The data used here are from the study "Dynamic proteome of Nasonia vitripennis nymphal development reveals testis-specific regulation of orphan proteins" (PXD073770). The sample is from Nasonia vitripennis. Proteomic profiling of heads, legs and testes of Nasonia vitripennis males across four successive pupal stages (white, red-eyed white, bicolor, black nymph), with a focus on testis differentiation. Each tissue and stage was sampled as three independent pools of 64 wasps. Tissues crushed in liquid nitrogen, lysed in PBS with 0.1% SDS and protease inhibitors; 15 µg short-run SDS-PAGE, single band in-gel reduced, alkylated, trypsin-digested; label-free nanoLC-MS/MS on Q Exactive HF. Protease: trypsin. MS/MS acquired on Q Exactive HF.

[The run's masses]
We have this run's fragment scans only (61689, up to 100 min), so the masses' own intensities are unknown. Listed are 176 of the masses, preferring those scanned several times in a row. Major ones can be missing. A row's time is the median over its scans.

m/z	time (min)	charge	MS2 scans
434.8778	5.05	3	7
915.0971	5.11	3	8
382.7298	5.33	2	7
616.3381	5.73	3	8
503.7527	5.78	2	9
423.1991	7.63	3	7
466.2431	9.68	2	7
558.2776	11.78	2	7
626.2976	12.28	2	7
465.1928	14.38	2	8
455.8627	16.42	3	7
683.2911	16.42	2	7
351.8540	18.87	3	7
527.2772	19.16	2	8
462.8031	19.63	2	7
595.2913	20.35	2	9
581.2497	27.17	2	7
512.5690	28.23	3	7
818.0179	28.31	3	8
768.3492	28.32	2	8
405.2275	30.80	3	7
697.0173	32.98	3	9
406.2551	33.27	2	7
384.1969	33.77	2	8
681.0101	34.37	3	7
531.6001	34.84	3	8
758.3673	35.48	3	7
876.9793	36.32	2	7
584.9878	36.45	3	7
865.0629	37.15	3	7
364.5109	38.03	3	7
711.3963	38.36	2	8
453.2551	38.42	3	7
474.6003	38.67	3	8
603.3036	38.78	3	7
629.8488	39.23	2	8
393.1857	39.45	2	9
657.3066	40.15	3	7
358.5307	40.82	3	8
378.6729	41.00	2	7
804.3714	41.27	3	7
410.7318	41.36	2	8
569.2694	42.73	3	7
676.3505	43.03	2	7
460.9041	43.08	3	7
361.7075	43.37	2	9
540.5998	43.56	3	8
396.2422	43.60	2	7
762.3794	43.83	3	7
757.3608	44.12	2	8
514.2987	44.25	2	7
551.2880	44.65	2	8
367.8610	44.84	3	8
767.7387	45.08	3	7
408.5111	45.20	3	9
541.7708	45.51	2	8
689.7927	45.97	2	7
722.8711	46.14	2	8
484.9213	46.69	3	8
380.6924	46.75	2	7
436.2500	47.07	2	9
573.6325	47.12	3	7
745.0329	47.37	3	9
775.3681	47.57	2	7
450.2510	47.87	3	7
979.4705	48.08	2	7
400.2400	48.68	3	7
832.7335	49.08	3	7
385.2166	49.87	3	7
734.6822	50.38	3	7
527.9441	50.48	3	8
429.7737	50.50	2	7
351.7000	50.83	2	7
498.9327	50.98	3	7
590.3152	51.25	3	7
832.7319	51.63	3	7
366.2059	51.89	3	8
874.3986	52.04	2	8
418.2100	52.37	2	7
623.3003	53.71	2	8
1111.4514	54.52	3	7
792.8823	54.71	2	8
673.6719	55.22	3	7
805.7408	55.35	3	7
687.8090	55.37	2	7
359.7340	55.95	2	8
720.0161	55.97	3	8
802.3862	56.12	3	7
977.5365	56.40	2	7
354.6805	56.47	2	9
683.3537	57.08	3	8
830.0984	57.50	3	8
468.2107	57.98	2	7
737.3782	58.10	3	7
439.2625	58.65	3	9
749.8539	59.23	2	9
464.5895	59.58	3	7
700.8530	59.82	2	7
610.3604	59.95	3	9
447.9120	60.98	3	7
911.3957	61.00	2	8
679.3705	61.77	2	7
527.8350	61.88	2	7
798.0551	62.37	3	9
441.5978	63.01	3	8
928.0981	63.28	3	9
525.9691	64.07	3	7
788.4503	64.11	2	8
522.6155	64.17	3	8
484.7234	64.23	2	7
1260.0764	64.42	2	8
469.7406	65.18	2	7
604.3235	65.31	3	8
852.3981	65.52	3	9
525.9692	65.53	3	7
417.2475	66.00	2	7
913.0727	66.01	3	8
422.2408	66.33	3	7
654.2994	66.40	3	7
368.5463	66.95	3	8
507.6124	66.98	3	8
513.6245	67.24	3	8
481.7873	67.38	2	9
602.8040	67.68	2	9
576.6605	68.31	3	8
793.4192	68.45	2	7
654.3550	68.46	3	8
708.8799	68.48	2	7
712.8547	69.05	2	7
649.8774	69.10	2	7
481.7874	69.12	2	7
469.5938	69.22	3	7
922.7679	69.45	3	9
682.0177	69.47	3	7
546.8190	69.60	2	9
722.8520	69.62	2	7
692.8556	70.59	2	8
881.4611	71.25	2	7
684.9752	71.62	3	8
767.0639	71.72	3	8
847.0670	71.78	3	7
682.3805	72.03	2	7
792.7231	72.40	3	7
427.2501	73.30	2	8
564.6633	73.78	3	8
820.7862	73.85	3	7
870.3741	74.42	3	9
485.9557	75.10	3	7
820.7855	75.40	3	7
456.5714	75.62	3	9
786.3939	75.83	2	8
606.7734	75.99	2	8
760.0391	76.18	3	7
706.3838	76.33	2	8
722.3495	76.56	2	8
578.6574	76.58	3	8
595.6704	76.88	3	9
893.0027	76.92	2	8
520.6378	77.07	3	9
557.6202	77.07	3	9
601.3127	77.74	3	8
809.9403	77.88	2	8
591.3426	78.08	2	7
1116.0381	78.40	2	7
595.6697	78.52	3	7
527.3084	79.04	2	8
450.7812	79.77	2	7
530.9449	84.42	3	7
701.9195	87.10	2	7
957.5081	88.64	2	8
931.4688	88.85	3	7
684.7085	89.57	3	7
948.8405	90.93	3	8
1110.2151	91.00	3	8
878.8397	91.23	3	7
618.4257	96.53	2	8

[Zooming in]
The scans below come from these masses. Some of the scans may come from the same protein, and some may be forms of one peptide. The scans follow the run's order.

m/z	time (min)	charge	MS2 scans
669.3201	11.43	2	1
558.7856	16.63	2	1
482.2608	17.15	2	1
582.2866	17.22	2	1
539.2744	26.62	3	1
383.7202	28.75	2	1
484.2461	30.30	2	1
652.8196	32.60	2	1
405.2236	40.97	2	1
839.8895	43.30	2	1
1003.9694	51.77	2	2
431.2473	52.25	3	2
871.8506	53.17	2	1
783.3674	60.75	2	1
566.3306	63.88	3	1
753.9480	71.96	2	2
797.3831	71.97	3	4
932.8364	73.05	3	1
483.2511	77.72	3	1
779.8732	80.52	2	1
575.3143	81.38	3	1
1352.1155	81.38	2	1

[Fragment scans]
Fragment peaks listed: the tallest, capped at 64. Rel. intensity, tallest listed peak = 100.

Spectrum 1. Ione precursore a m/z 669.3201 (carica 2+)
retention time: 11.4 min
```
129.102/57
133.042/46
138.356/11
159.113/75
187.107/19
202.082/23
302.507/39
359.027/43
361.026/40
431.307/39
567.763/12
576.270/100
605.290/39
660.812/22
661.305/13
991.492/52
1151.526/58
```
Interpretation: SVC(+57.02)GDC(+57.02)LDKRK, good, 90%
Assignments: y9²⁺ at 576.270 | a2 at 159.113 | y9 at 1151.526 | y1-H2O at 129.102 | y8 at 991.492 | immonium C(cam) at 133.042 | y3 at 431.307 | b2 at 187.107

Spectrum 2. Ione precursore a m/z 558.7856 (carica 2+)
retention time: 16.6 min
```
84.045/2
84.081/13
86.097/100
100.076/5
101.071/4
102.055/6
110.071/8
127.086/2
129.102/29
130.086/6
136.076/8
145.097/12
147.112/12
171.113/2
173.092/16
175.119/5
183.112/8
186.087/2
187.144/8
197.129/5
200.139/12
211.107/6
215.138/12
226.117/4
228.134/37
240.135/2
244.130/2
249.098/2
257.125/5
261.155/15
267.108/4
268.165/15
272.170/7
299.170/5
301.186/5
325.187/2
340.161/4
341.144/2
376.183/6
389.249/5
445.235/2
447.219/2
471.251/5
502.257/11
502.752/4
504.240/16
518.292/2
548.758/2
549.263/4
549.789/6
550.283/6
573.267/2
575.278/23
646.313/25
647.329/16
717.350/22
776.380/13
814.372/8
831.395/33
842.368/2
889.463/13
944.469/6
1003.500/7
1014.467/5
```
Interpretation: ATINAAAGADNK, firm, 99%
Assignments: immonium L/I at 86.097 | y9 at 831.395 | y1-H2O at 129.102 | y7 at 646.313 | y6 at 575.278 | y8 at 717.350 | b2 at 173.092 | y5 at 504.240 | b3-H2O at 268.165 | y2 at 261.155 | immonium K-NH3 at 84.081 | y1 at 147.112 | internal-TI at 215.138 | a2 at 145.097 | internal-TI-CO at 187.144 | y9-NH3 at 814.372 | y1-NH3 at 130.086 | y3 at 376.183 | y10 at 944.469 | internal-TI-H2O at 197.129 | internal-NAA at 257.125 | b5 at 471.251 | internal-INA at 299.170 | internal-NA at 186.087 | y4 at 447.219 | y2-NH3 at 244.130
Probable second peptide in the scan: INLEEEKNK (2+, m/z 558.80): b2 at 228.134 | y3 at 389.249 | y4 at 518.292 | y6 at 776.380 | y7 at 889.463 | y8 at 1003.500

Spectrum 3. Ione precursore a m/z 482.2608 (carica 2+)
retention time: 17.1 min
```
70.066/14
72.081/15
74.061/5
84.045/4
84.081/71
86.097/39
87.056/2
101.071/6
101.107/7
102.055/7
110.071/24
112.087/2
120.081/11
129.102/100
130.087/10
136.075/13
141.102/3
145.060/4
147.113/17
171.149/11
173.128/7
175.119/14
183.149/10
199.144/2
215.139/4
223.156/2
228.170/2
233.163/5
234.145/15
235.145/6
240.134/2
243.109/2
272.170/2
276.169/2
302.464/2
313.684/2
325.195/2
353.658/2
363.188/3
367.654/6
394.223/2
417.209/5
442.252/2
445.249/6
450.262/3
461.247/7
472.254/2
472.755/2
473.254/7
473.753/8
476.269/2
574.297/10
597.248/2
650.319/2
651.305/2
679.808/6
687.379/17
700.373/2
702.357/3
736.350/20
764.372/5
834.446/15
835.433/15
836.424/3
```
Interpretation: KVMELESK, firm, 99%
Assignments: y1-H2O at 129.102 | immonium K-NH3 at 84.081 | immonium L/I at 86.097 | y6 at 736.350 | y1 at 147.113 | immonium V at 72.081 | y7 at 835.433 | y2 at 234.145 | y1-NH3 at 130.087 | prec-NH3²⁺ at 473.753 | a1 at 101.107 | immonium E at 102.055 | prec-H2O²⁺ at 473.254 | immonium E-H2O at 84.045 | y3 at 363.188 | b2 at 228.170 | y4 at 476.269

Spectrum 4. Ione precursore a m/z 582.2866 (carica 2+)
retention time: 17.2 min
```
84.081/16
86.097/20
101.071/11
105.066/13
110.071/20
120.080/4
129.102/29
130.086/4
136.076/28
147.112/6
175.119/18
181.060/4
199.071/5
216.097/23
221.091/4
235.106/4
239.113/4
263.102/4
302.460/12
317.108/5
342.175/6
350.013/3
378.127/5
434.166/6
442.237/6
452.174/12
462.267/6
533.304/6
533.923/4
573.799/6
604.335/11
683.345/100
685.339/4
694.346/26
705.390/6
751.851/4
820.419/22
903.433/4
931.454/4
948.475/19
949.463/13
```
Interpretation: SQQDTAASISR, firm, 99%
Assignments: b2 at 216.097 | y8 at 820.419 | immonium L/I at 86.097 | y9 at 948.475 | y1 at 175.119 | immonium Q at 101.071 | y6 at 604.335 | y7 at 705.390 | y5 at 533.304 | y4 at 462.267 | b2-NH3 at 199.071 | y9-NH3 at 931.454

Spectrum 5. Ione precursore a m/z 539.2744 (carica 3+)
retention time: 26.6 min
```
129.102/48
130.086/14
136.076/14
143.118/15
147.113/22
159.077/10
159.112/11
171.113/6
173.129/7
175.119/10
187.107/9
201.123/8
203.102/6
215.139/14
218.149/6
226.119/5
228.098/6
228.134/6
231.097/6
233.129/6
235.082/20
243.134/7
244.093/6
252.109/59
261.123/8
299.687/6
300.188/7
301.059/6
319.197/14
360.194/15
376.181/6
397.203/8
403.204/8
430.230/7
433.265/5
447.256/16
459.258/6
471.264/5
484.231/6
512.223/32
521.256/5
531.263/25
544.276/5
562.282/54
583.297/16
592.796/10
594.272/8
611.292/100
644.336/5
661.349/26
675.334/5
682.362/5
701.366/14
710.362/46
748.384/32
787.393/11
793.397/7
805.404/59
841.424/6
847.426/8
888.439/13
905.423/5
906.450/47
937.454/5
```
Interpretation: NHPYVVTGSVDQTAK, firm, 99%
Assignments: b5 at 611.292 | y8 at 805.404 | b2 at 252.109 | y5 at 562.282 | y1-H2O at 129.102 | y9 at 906.450 | b6 at 710.362 | y7 at 748.384 | b4 at 512.223 | y6 at 661.349 | y1 at 147.113 | b2-NH3 at 235.082 | a5 at 583.297 | y4 at 447.256 | internal-PYV at 360.194 | immonium Y at 136.076 | y3 at 319.197 | y1-NH3 at 130.086 | y9-H2O at 888.439 | y8-H2O at 787.393 | internal-SV-CO at 159.112 | internal-TG at 159.077 | internal-SV at 187.107 | internal-PY at 261.123 | y8²⁺ at 403.204 | b5-NH3 at 594.272 | y2-NH3 at 201.123 | b7-H2O²⁺ at 397.203 | y4-NH3 at 430.230 | b7-H2O at 793.397 | a4 at 484.231 | y2 at 218.149 | internal-DQ at 244.093 | internal-PYVV at 459.258 | internal-PY-CO at 233.129 | y5-H2O at 544.276 | a6 at 682.362 | b9-H2O at 937.454
Probable second peptide in the scan: GIGM(+15.99)GLGAGGNR (2+, m/z 538.27): b2 at 171.113 | y1 at 175.119 | b3 at 228.134 | y6 at 531.263 | y8 at 701.366 | y10 at 905.423

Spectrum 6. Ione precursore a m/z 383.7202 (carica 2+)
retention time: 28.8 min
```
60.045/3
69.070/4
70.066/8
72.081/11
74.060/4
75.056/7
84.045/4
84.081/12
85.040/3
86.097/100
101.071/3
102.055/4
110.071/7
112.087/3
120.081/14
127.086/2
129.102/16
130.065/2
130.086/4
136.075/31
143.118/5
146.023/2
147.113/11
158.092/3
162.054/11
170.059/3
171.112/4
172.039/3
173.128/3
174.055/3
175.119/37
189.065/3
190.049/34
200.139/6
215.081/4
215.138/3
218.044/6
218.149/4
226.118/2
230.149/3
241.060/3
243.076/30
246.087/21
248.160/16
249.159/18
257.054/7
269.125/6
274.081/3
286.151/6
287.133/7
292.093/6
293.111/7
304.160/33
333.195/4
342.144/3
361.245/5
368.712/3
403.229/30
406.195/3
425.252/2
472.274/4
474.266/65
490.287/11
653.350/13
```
Interpretation: unknown

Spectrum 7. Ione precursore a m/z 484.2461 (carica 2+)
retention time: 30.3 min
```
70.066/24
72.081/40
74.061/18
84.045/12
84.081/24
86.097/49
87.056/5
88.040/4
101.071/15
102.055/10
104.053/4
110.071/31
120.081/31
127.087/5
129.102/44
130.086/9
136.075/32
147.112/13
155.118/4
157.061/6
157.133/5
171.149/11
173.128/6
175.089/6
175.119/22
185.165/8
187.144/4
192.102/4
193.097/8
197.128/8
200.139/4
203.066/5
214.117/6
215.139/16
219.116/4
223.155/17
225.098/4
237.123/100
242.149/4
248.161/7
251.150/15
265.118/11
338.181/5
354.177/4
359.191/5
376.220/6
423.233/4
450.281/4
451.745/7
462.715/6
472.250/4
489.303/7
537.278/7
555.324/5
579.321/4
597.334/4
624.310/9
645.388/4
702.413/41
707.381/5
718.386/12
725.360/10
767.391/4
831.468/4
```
Interpretation: ELTSNTFR, firm, 99%
Assignments: immonium L/I at 86.097 | immonium F at 120.081 | y1 at 175.119 | immonium T at 74.061 | a2 at 215.139 | immonium E-H2O at 84.045 | y6 at 725.360 | a1 at 102.055 | y5 at 624.310 | y4 at 537.278 | immonium N at 87.056 | y3 at 423.233 | y6-H2O²⁺ at 354.177

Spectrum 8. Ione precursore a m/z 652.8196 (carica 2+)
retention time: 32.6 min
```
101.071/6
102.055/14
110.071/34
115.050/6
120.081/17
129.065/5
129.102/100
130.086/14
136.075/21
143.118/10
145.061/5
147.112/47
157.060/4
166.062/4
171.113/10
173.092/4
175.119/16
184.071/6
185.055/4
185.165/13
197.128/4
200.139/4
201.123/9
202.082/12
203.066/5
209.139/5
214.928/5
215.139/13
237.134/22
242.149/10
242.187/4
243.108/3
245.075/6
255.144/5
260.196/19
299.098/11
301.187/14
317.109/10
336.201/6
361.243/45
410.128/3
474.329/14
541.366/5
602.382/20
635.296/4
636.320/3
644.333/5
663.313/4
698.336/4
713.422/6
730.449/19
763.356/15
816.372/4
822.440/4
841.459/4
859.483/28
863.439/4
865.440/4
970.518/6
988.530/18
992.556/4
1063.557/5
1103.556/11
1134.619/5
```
Interpretation: GGSDEEQQITLK, firm, 99%
Assignments: y1-H2O at 129.102 | y1 at 147.112 | y3 at 361.243 | y7 at 859.483 | y5 at 602.382 | y6 at 730.449 | y2 at 260.196 | y8 at 988.530 | y4 at 474.329 | y1-NH3 at 130.086 | immonium E at 102.055 | b3 at 202.082 | b4-H2O at 299.098 | y9 at 1103.556 | b4 at 317.109 | b3-H2O at 184.071 | immonium Q at 101.071 | y8-H2O at 970.518 | y6-NH3 at 713.422 | b2 at 115.050 | y2-H2O at 242.187

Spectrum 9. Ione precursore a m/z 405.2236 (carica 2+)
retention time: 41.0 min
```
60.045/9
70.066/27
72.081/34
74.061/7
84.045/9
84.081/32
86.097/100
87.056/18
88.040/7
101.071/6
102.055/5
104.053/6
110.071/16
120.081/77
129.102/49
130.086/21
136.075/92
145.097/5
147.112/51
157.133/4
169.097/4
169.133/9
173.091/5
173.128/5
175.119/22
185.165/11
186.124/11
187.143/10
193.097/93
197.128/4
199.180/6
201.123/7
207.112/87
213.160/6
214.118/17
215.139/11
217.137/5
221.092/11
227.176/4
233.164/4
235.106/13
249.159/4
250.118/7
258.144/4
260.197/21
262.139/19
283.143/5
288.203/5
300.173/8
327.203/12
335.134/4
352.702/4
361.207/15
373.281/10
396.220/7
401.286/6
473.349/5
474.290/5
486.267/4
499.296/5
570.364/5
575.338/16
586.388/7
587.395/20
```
Interpretation: SFTLVDK, firm, 99%
Assignments: immonium L/I at 86.097 | a2 at 207.112 | immonium F at 120.081 | y1 at 147.112 | y1-H2O at 129.102 | immonium V at 72.081 | immonium K-NH3 at 84.081 | y1-NH3 at 130.086 | y2 at 262.139 | y5 at 575.338 | y3 at 361.207 | b2 at 235.106 | internal-LV-CO at 185.165 | internal-TL at 215.139 | internal-TL-CO at 187.143 | a1 at 60.045 | immonium T at 74.061 | prec-H2O²⁺ at 396.220 | immonium D at 88.040 | internal-LV at 213.160 | y4 at 474.290 | y6-H2O²⁺ at 352.702 | internal-TL-H2O at 197.128

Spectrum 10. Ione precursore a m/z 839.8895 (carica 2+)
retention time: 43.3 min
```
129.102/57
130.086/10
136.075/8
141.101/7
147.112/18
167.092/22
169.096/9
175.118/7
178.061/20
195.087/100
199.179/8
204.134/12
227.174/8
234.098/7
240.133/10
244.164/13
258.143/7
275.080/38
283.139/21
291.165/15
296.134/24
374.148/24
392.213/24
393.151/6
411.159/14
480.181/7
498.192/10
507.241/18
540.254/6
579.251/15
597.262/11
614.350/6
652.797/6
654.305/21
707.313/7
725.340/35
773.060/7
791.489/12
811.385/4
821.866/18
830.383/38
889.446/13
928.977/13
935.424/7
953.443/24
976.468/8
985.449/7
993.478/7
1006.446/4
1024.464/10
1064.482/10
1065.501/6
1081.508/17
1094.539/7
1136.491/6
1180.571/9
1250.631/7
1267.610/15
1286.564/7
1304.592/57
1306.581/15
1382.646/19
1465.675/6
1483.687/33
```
Interpretation: GHTDSVQDIAFDTSGK isolated at M+1, firm, 99%
Assignments: b2 at 195.087 | y1-H2O at 129.102 | prec-H2O²⁺ at 830.383 | y7 at 725.340 | y14 at 1483.687 | b3 at 296.134 | b9 at 953.443 | y4 at 392.213 | a2 at 167.092 | y6 at 654.305 | y13 at 1382.646 | y1 at 147.112 | y5 at 507.241 | y10 at 1081.508 | y3 at 291.165 | y12 at 1267.610 | b6-H2O at 579.251 | b4 at 411.159 | y2 at 204.134 | b6 at 597.262 | b10 at 1024.464 | y10-NH3 at 1064.482 | b5 at 498.192 | y1-NH3 at 130.086 | y11 at 1180.571 | b7-H2O at 707.313 | b12 at 1286.564 | b5-H2O at 480.181 | b9-H2O at 935.424 | b4-H2O at 393.151 | y14-H2O at 1465.675 | b10-H2O at 1006.446

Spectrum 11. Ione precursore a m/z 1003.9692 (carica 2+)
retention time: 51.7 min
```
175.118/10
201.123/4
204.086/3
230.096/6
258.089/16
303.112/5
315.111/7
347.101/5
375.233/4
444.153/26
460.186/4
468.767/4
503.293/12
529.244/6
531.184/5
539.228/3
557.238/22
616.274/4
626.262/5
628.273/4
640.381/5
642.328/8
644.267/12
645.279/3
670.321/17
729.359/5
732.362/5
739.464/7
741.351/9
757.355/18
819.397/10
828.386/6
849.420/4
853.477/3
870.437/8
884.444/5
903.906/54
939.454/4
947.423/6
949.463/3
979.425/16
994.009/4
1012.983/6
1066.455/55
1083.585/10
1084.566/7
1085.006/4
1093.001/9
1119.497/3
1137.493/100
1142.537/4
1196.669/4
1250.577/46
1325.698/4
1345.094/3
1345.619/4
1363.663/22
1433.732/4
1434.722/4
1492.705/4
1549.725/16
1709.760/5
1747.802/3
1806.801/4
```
Interpretation: ISPC(+57.02)GELIASC(+57.02)SNDQTVR, firm, 99%
Assignments: y10 at 1137.493 | y9 at 1066.455 | y16²⁺ at 903.906 | y11 at 1250.577 | internal-PC(+57.02)GE at 444.153 | y12 at 1363.663 | internal-PC(+57.02)GEL at 557.238 | b7 at 757.355 | internal-PC(+57.02)GELI at 670.321 | y14 at 1549.725 | y8 at 979.425 | internal-PC(+57.02) at 258.089 | y4 at 503.293 | b6 at 644.267 | y1 at 175.118 | y7 at 819.397 | b8 at 870.437 | internal-PC(+57.02)G at 315.111 | y17²⁺ at 947.423 | internal-PC(+57.02)-CO at 230.096 | y6 at 732.362 | y15 at 1709.760 | a7 at 729.359 | b6-H2O at 626.262 | internal-C(+57.02)GE at 347.101 | y13 at 1492.705 | y16 at 1806.801 | y3 at 375.233 | b2 at 201.123 | a6 at 616.274 | internal-C(+57.02)GEL at 460.186

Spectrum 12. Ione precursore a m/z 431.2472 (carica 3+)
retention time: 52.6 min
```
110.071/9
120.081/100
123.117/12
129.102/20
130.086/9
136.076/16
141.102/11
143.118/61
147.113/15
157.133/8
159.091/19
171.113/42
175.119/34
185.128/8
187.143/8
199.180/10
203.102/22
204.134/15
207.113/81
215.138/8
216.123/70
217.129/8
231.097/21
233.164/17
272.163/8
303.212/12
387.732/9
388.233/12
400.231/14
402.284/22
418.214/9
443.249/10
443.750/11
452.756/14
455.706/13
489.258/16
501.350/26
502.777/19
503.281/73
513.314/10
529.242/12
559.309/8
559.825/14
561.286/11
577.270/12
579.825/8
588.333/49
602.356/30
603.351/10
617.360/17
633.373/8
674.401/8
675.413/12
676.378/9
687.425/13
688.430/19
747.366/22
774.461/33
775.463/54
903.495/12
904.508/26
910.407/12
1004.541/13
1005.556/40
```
Interpretation: no confident match

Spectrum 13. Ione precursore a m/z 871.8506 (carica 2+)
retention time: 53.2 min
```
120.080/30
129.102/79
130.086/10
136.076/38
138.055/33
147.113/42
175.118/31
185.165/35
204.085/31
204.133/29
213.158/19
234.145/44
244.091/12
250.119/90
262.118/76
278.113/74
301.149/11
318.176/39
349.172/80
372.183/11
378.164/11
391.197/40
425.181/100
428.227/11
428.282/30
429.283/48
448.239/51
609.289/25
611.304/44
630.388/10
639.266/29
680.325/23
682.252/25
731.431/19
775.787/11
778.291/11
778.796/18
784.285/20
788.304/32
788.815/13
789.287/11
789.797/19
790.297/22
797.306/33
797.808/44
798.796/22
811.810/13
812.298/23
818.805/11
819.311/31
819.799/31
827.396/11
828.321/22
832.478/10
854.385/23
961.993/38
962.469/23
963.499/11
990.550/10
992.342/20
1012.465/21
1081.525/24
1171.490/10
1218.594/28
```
Interpretation: unidentified

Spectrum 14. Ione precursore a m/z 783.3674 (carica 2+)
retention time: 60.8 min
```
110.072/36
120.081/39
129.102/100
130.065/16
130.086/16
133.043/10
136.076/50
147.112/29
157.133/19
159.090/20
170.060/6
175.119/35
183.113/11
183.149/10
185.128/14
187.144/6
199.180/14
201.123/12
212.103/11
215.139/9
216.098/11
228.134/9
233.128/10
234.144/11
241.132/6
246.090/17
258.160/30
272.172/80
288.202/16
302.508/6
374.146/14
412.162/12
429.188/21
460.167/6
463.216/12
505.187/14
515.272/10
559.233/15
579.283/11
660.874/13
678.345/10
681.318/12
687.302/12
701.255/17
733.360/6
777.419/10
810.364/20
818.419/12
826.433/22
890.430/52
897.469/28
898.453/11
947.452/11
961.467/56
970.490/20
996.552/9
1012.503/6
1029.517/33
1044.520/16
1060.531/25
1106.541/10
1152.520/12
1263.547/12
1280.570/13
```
Interpretation: WVQDNIEAFGGDSK, firm, 99%
Assignments: y1-H2O at 129.102 | immonium F at 120.081 | a2 at 258.160 | y1 at 147.112 | y8 at 810.364 | immonium W at 159.090 | y1-NH3 at 130.086 | y12 at 1280.570 | y7 at 681.318 | y11 at 1152.520 | y5 at 463.216 | y12-NH3 at 1263.547 | y2 at 234.144

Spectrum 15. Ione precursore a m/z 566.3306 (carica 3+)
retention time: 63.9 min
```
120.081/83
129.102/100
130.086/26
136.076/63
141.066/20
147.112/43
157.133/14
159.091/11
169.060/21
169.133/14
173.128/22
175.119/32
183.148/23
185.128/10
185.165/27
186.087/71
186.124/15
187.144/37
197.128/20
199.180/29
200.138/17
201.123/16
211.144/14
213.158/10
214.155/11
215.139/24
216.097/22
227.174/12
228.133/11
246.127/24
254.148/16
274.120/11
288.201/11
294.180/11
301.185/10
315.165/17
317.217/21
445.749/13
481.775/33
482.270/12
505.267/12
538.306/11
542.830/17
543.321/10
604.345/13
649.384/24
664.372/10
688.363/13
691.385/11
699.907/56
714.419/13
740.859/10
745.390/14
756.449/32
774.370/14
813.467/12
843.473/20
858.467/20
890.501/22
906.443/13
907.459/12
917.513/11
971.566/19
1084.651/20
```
Interpretation: ANITNVLKEHFIGLK, firm, 99%
Assignments: y1-H2O at 129.102 | immonium F at 120.081 | b2 at 186.087 | y12²⁺ at 699.907 | y1 at 147.112 | y13²⁺ at 756.449 | y1-NH3 at 130.086 | y11²⁺ at 649.384 | b2-NH3 at 169.060 | y3 at 317.217 | y7 at 843.473 | y9 at 1084.651 | y8 at 971.566 | internal-TNV at 315.165 | y9²⁺ at 542.830 | y14²⁺ at 813.467

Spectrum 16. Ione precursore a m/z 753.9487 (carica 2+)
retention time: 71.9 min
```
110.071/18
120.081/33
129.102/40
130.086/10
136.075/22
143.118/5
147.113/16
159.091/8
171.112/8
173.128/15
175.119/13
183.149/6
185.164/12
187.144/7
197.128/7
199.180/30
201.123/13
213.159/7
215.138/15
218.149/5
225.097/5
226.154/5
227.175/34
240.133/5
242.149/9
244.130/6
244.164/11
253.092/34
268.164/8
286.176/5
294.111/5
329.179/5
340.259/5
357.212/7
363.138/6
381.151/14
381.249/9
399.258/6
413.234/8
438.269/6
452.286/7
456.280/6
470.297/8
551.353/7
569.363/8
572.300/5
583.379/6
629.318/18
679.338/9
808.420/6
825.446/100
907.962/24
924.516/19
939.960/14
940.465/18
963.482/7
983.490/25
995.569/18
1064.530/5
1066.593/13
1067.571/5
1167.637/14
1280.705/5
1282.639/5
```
Interpretation: LLLTAAVPVGPDNVK, firm, 99%
Assignments: y8 at 825.446 | y1-H2O at 129.102 | b2 at 227.175 | a2 at 199.180 | y9 at 924.516 | y6 at 629.318 | y1 at 147.113 | y12 at 1167.637 | y11 at 1066.593 | y1-NH3 at 130.086 | internal-AAV at 242.149 | internal-AVP at 268.164 | y8²⁺ at 413.234 | internal-LTAA at 357.212 | b6 at 583.379 | internal-TAA at 244.130 | internal-LLTA at 399.258 | y8-NH3 at 808.420 | y5 at 572.300 | b3 at 340.259 | internal-LTA at 286.176 | y13 at 1280.705

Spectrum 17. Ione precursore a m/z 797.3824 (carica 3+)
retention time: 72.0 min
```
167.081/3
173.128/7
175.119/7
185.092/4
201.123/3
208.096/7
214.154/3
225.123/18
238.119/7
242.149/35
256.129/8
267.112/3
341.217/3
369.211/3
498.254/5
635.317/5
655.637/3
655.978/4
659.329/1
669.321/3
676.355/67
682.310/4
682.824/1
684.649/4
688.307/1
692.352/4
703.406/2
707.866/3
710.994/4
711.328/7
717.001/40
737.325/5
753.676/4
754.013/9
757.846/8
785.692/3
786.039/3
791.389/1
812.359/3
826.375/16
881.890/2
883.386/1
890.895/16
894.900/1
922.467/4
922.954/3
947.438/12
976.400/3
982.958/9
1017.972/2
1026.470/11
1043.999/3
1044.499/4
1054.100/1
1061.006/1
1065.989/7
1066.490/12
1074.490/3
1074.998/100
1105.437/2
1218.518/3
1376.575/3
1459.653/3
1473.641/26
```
Interpretation: unknown

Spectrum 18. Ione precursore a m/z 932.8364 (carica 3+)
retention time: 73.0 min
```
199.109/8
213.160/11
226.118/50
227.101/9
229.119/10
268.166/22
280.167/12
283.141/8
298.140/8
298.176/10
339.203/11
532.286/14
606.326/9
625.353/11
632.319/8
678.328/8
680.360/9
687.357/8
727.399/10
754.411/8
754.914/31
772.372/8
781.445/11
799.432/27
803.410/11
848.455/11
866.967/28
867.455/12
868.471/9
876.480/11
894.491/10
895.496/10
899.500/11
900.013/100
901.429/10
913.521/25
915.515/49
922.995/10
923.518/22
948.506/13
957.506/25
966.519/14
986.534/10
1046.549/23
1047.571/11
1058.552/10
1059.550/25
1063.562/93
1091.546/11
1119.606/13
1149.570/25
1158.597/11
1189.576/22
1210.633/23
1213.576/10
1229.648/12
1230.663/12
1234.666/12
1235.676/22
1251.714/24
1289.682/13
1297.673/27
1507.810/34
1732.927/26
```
Interpretation: VAPAPEATILTPQPLSFPANGVQNHVK, good, 90%
Assignments: y10 at 1063.562 | y14 at 1507.810 | y16²⁺ at 866.967 | y12 at 1297.673 | y16 at 1732.927 | y10-NH3 at 1046.549 | y11 at 1210.633 | b3 at 268.166 | y9 at 966.519 | y10²⁺ at 532.286 | y23²⁺ at 1229.648 | internal-PLS-H2O at 280.167 | y5 at 625.353 | b4 at 339.203 | y7 at 781.445 | y8 at 895.496 | internal-PLS at 298.176 | y14²⁺ at 754.411 | internal-PAN at 283.141 | internal-APE at 298.140

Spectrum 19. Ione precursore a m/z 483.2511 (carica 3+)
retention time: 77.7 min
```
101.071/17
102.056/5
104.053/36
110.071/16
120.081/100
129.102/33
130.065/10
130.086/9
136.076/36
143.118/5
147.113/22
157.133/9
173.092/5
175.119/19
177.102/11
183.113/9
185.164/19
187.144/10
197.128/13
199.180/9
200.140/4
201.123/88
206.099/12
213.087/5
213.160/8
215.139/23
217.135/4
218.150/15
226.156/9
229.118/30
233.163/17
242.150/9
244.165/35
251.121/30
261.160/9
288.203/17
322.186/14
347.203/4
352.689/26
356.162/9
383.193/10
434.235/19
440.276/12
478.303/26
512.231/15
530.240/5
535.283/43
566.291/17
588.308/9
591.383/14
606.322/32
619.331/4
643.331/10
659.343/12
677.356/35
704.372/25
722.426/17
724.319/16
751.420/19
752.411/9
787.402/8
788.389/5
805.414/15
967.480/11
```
Interpretation: DLETALQAATSATR, firm, 99%
Assignments: a2 at 201.123 | y5 at 535.283 | y7 at 677.356 | y6 at 606.322 | b2 at 229.118 | y1 at 175.119 | y4 at 434.235 | immonium Q at 101.071 | b5-H2O at 512.231 | y8 at 805.414 | y7-H2O at 659.343 | b6 at 643.331 | y6-H2O at 588.308 | y8-H2O at 787.402 | immonium E at 102.056 | y8-NH3 at 788.389 | b5 at 530.240 | y3 at 347.203

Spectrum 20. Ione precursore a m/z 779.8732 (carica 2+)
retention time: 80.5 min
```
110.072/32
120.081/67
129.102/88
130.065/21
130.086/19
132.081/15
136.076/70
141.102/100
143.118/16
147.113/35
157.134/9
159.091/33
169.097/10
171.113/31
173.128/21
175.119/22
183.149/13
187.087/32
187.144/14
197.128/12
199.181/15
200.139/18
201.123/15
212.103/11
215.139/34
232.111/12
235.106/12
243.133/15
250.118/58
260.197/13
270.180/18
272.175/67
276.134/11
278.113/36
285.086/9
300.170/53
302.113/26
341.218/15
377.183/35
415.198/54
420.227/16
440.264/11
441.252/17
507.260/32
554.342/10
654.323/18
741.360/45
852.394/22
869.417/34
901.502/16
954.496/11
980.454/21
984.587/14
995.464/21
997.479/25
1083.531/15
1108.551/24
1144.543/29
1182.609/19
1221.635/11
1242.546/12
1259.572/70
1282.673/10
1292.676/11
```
Interpretation: LWDFQQSFSC(+57.02)IK, firm, 99%
Assignments: y1-H2O at 129.102 | y10 at 1259.572 | immonium F at 120.081 | a2 at 272.175 | b3 at 415.198 | b2 at 300.170 | y6 at 741.360 | y1 at 147.113 | y7 at 869.417 | immonium W at 159.091 | y4 at 507.260 | y9 at 1144.543 | y8 at 997.479 | y7-NH3 at 852.394 | y8-NH3 at 980.454 | y1-NH3 at 130.086 | y5 at 654.323 | y3 at 420.227 | y2 at 260.197 | y10-NH3 at 1242.546
Probable second peptide in the scan: NYVVEDGDIIFFK (2+, m/z 779.89): b2 at 278.113 | b3 at 377.183 | y3 at 441.252 | y8 at 954.496 | y9 at 1083.531 | y10 at 1182.609

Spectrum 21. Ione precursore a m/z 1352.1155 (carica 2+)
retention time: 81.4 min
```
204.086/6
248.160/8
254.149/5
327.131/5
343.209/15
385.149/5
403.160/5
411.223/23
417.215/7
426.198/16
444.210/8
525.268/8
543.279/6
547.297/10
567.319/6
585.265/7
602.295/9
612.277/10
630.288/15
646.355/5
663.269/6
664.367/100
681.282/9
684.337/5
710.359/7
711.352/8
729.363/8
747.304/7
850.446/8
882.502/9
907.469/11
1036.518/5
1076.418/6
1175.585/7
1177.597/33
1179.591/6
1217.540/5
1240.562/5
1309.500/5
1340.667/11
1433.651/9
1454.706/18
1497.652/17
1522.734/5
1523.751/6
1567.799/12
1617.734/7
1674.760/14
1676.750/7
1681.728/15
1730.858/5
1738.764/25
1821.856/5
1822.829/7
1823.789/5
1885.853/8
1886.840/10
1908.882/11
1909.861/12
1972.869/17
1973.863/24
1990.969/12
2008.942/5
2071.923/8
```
Interpretation: ENRANWNGNYLTNHNSEAQTNQK, tentative, 50%; alternatively none of these, tentative, 50%
Assignments: b16 isotope at 1886.840 | b12 at 1433.651 | b16 at 1885.853 | b5 at 585.265

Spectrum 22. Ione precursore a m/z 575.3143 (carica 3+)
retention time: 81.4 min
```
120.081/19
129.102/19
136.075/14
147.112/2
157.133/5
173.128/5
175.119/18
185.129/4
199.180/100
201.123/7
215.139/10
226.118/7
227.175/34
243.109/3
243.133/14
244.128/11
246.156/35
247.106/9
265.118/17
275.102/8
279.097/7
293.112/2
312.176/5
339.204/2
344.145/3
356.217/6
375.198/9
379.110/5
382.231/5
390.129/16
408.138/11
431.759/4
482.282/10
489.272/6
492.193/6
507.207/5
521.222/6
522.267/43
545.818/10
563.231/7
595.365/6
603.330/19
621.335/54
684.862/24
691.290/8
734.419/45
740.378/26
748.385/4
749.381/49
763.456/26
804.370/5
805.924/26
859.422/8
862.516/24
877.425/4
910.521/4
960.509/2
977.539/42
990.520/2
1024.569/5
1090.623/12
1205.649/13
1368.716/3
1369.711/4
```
Interpretation: LLEYDIDKLVFEAR, firm, 99%
Assignments: a2 at 199.180 | y5 at 621.335 | y12²⁺ at 749.381 | y6 at 734.419 | y4 at 522.267 | y8 at 977.539 | y2 at 246.156 | b2 at 227.175 | y12-H2O²⁺ at 740.378 | y13²⁺ at 805.924 | y11²⁺ at 684.862 | y7 at 862.516 | immonium F at 120.081 | y10²⁺ at 603.330 | y1 at 175.119 | internal-EY-CO at 265.118 | internal-EYD-H2O at 390.129 | internal-LE at 243.133 | immonium Y at 136.075 | y10 at 1205.649 | y9 at 1090.623 | internal-EYD at 408.138 | internal-DK at 244.128 | internal-LE-CO at 215.139 | y9²⁺ at 545.818 | y3 at 375.198 | internal-EY-H2O at 275.102 | internal-YD at 279.097 | internal-LEYD at 521.222 | b3 at 356.217 | y8²⁺ at 489.272 | internal-YDID at 507.207 | y7²⁺ at 431.759 | y11 isotope at 1369.711 | y11 at 1368.716 | internal-DID at 344.145 | internal-EY at 293.112 | b8 at 990.520 | y8-NH3 at 960.509

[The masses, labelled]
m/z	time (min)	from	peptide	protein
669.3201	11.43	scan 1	SVC(+57.02)GDC(+57.02)LDKRK	PABS domain-containing protein (A0A7M7T745)
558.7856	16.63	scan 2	ATINAAAGADNK	Lissencephaly-1 homolog (A0A7M7QWW2)
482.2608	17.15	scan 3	KVMELESK	Lissencephaly-1 homolog (A0A7M7QWW2)
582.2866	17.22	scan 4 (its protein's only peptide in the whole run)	SQQDTAASISR	Exosome complex component 10 homolog (A0A7M7T6Q1) (rests on one peptide)
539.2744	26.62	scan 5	NHPYVVTGSVDQTAK	Lissencephaly-1 homolog (A0A7M7QWW2)
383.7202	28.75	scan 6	unknown	-
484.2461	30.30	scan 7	ELTSNTFR	Uncharacterized protein (A0A7M7LM53)
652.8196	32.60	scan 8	GGSDEEQQITLK	non-specific protein-tyrosine kinase (A0A7M7LUY6)
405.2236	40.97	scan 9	SFTLVDK	Uncharacterized protein (A0A7M7LM53)
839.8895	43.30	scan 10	GHTDSVQDIAFDTSGK isolated at M+1	Lissencephaly-1 homolog (A0A7M7QWW2)
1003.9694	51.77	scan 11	ISPC(+57.02)GELIASC(+57.02)SNDQTVR	Lissencephaly-1 homolog (A0A7M7QWW2)
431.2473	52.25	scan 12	unknown	-
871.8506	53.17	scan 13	unknown	-
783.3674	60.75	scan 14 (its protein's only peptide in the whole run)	WVQDNIEAFGGDSK	Carboxylic ester hydrolase (A0A7M7Q1B4) (rests on one peptide)
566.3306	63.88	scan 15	ANITNVLKEHFIGLK	PABS domain-containing protein (A0A7M7T745)
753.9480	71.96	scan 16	LLLTAAVPVGPDNVK	Uncharacterized protein (A0A7M7LM53)
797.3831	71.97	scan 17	unknown	-
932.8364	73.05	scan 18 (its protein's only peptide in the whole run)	VAPAPEATILTPQPLSFPANGVQNHVK	Ubiquitin-associated protein 1 (A0A7M7Q4S2) (rests on one peptide)
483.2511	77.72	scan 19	DLETALQAATSATR	PABS domain-containing protein (A0A7M7T745)
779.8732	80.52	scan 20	LWDFQQSFSC(+57.02)IK	Lissencephaly-1 homolog (A0A7M7QWW2)
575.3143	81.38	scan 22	LLEYDIDKLVFEAR	PABS domain-containing protein (A0A7M7T745)
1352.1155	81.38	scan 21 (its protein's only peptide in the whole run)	ENRANWNGNYLTNHNSEAQTNQK (uncertain)	non-specific serine/threonine protein kinase (A0A7M7HBS4), if the peptide is right (rests on one peptide)

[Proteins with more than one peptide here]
- Scans 1, 15, 19 and 22: 4 peptides of PABS domain-containing protein (A0A7M7T745). These scans cover residues 35-49, 105-118, 142-155 and 246-256 of its 373 residues.
- Scans 2, 3, 5, 10, 11 and 20: 6 peptides of Lissencephaly-1 homolog (100113798, A0A7M7QWW2). These scans cover residues 64-71, 148-163, 176-187, 243-260, 292-303 and 391-405 of its 410 residues.
- Scans 7, 9 and 16: 3 peptides of Uncharacterized protein (A0A7M7LM53). These scans cover residues 242-256, 603-610 and 761-767 of its 973 residues.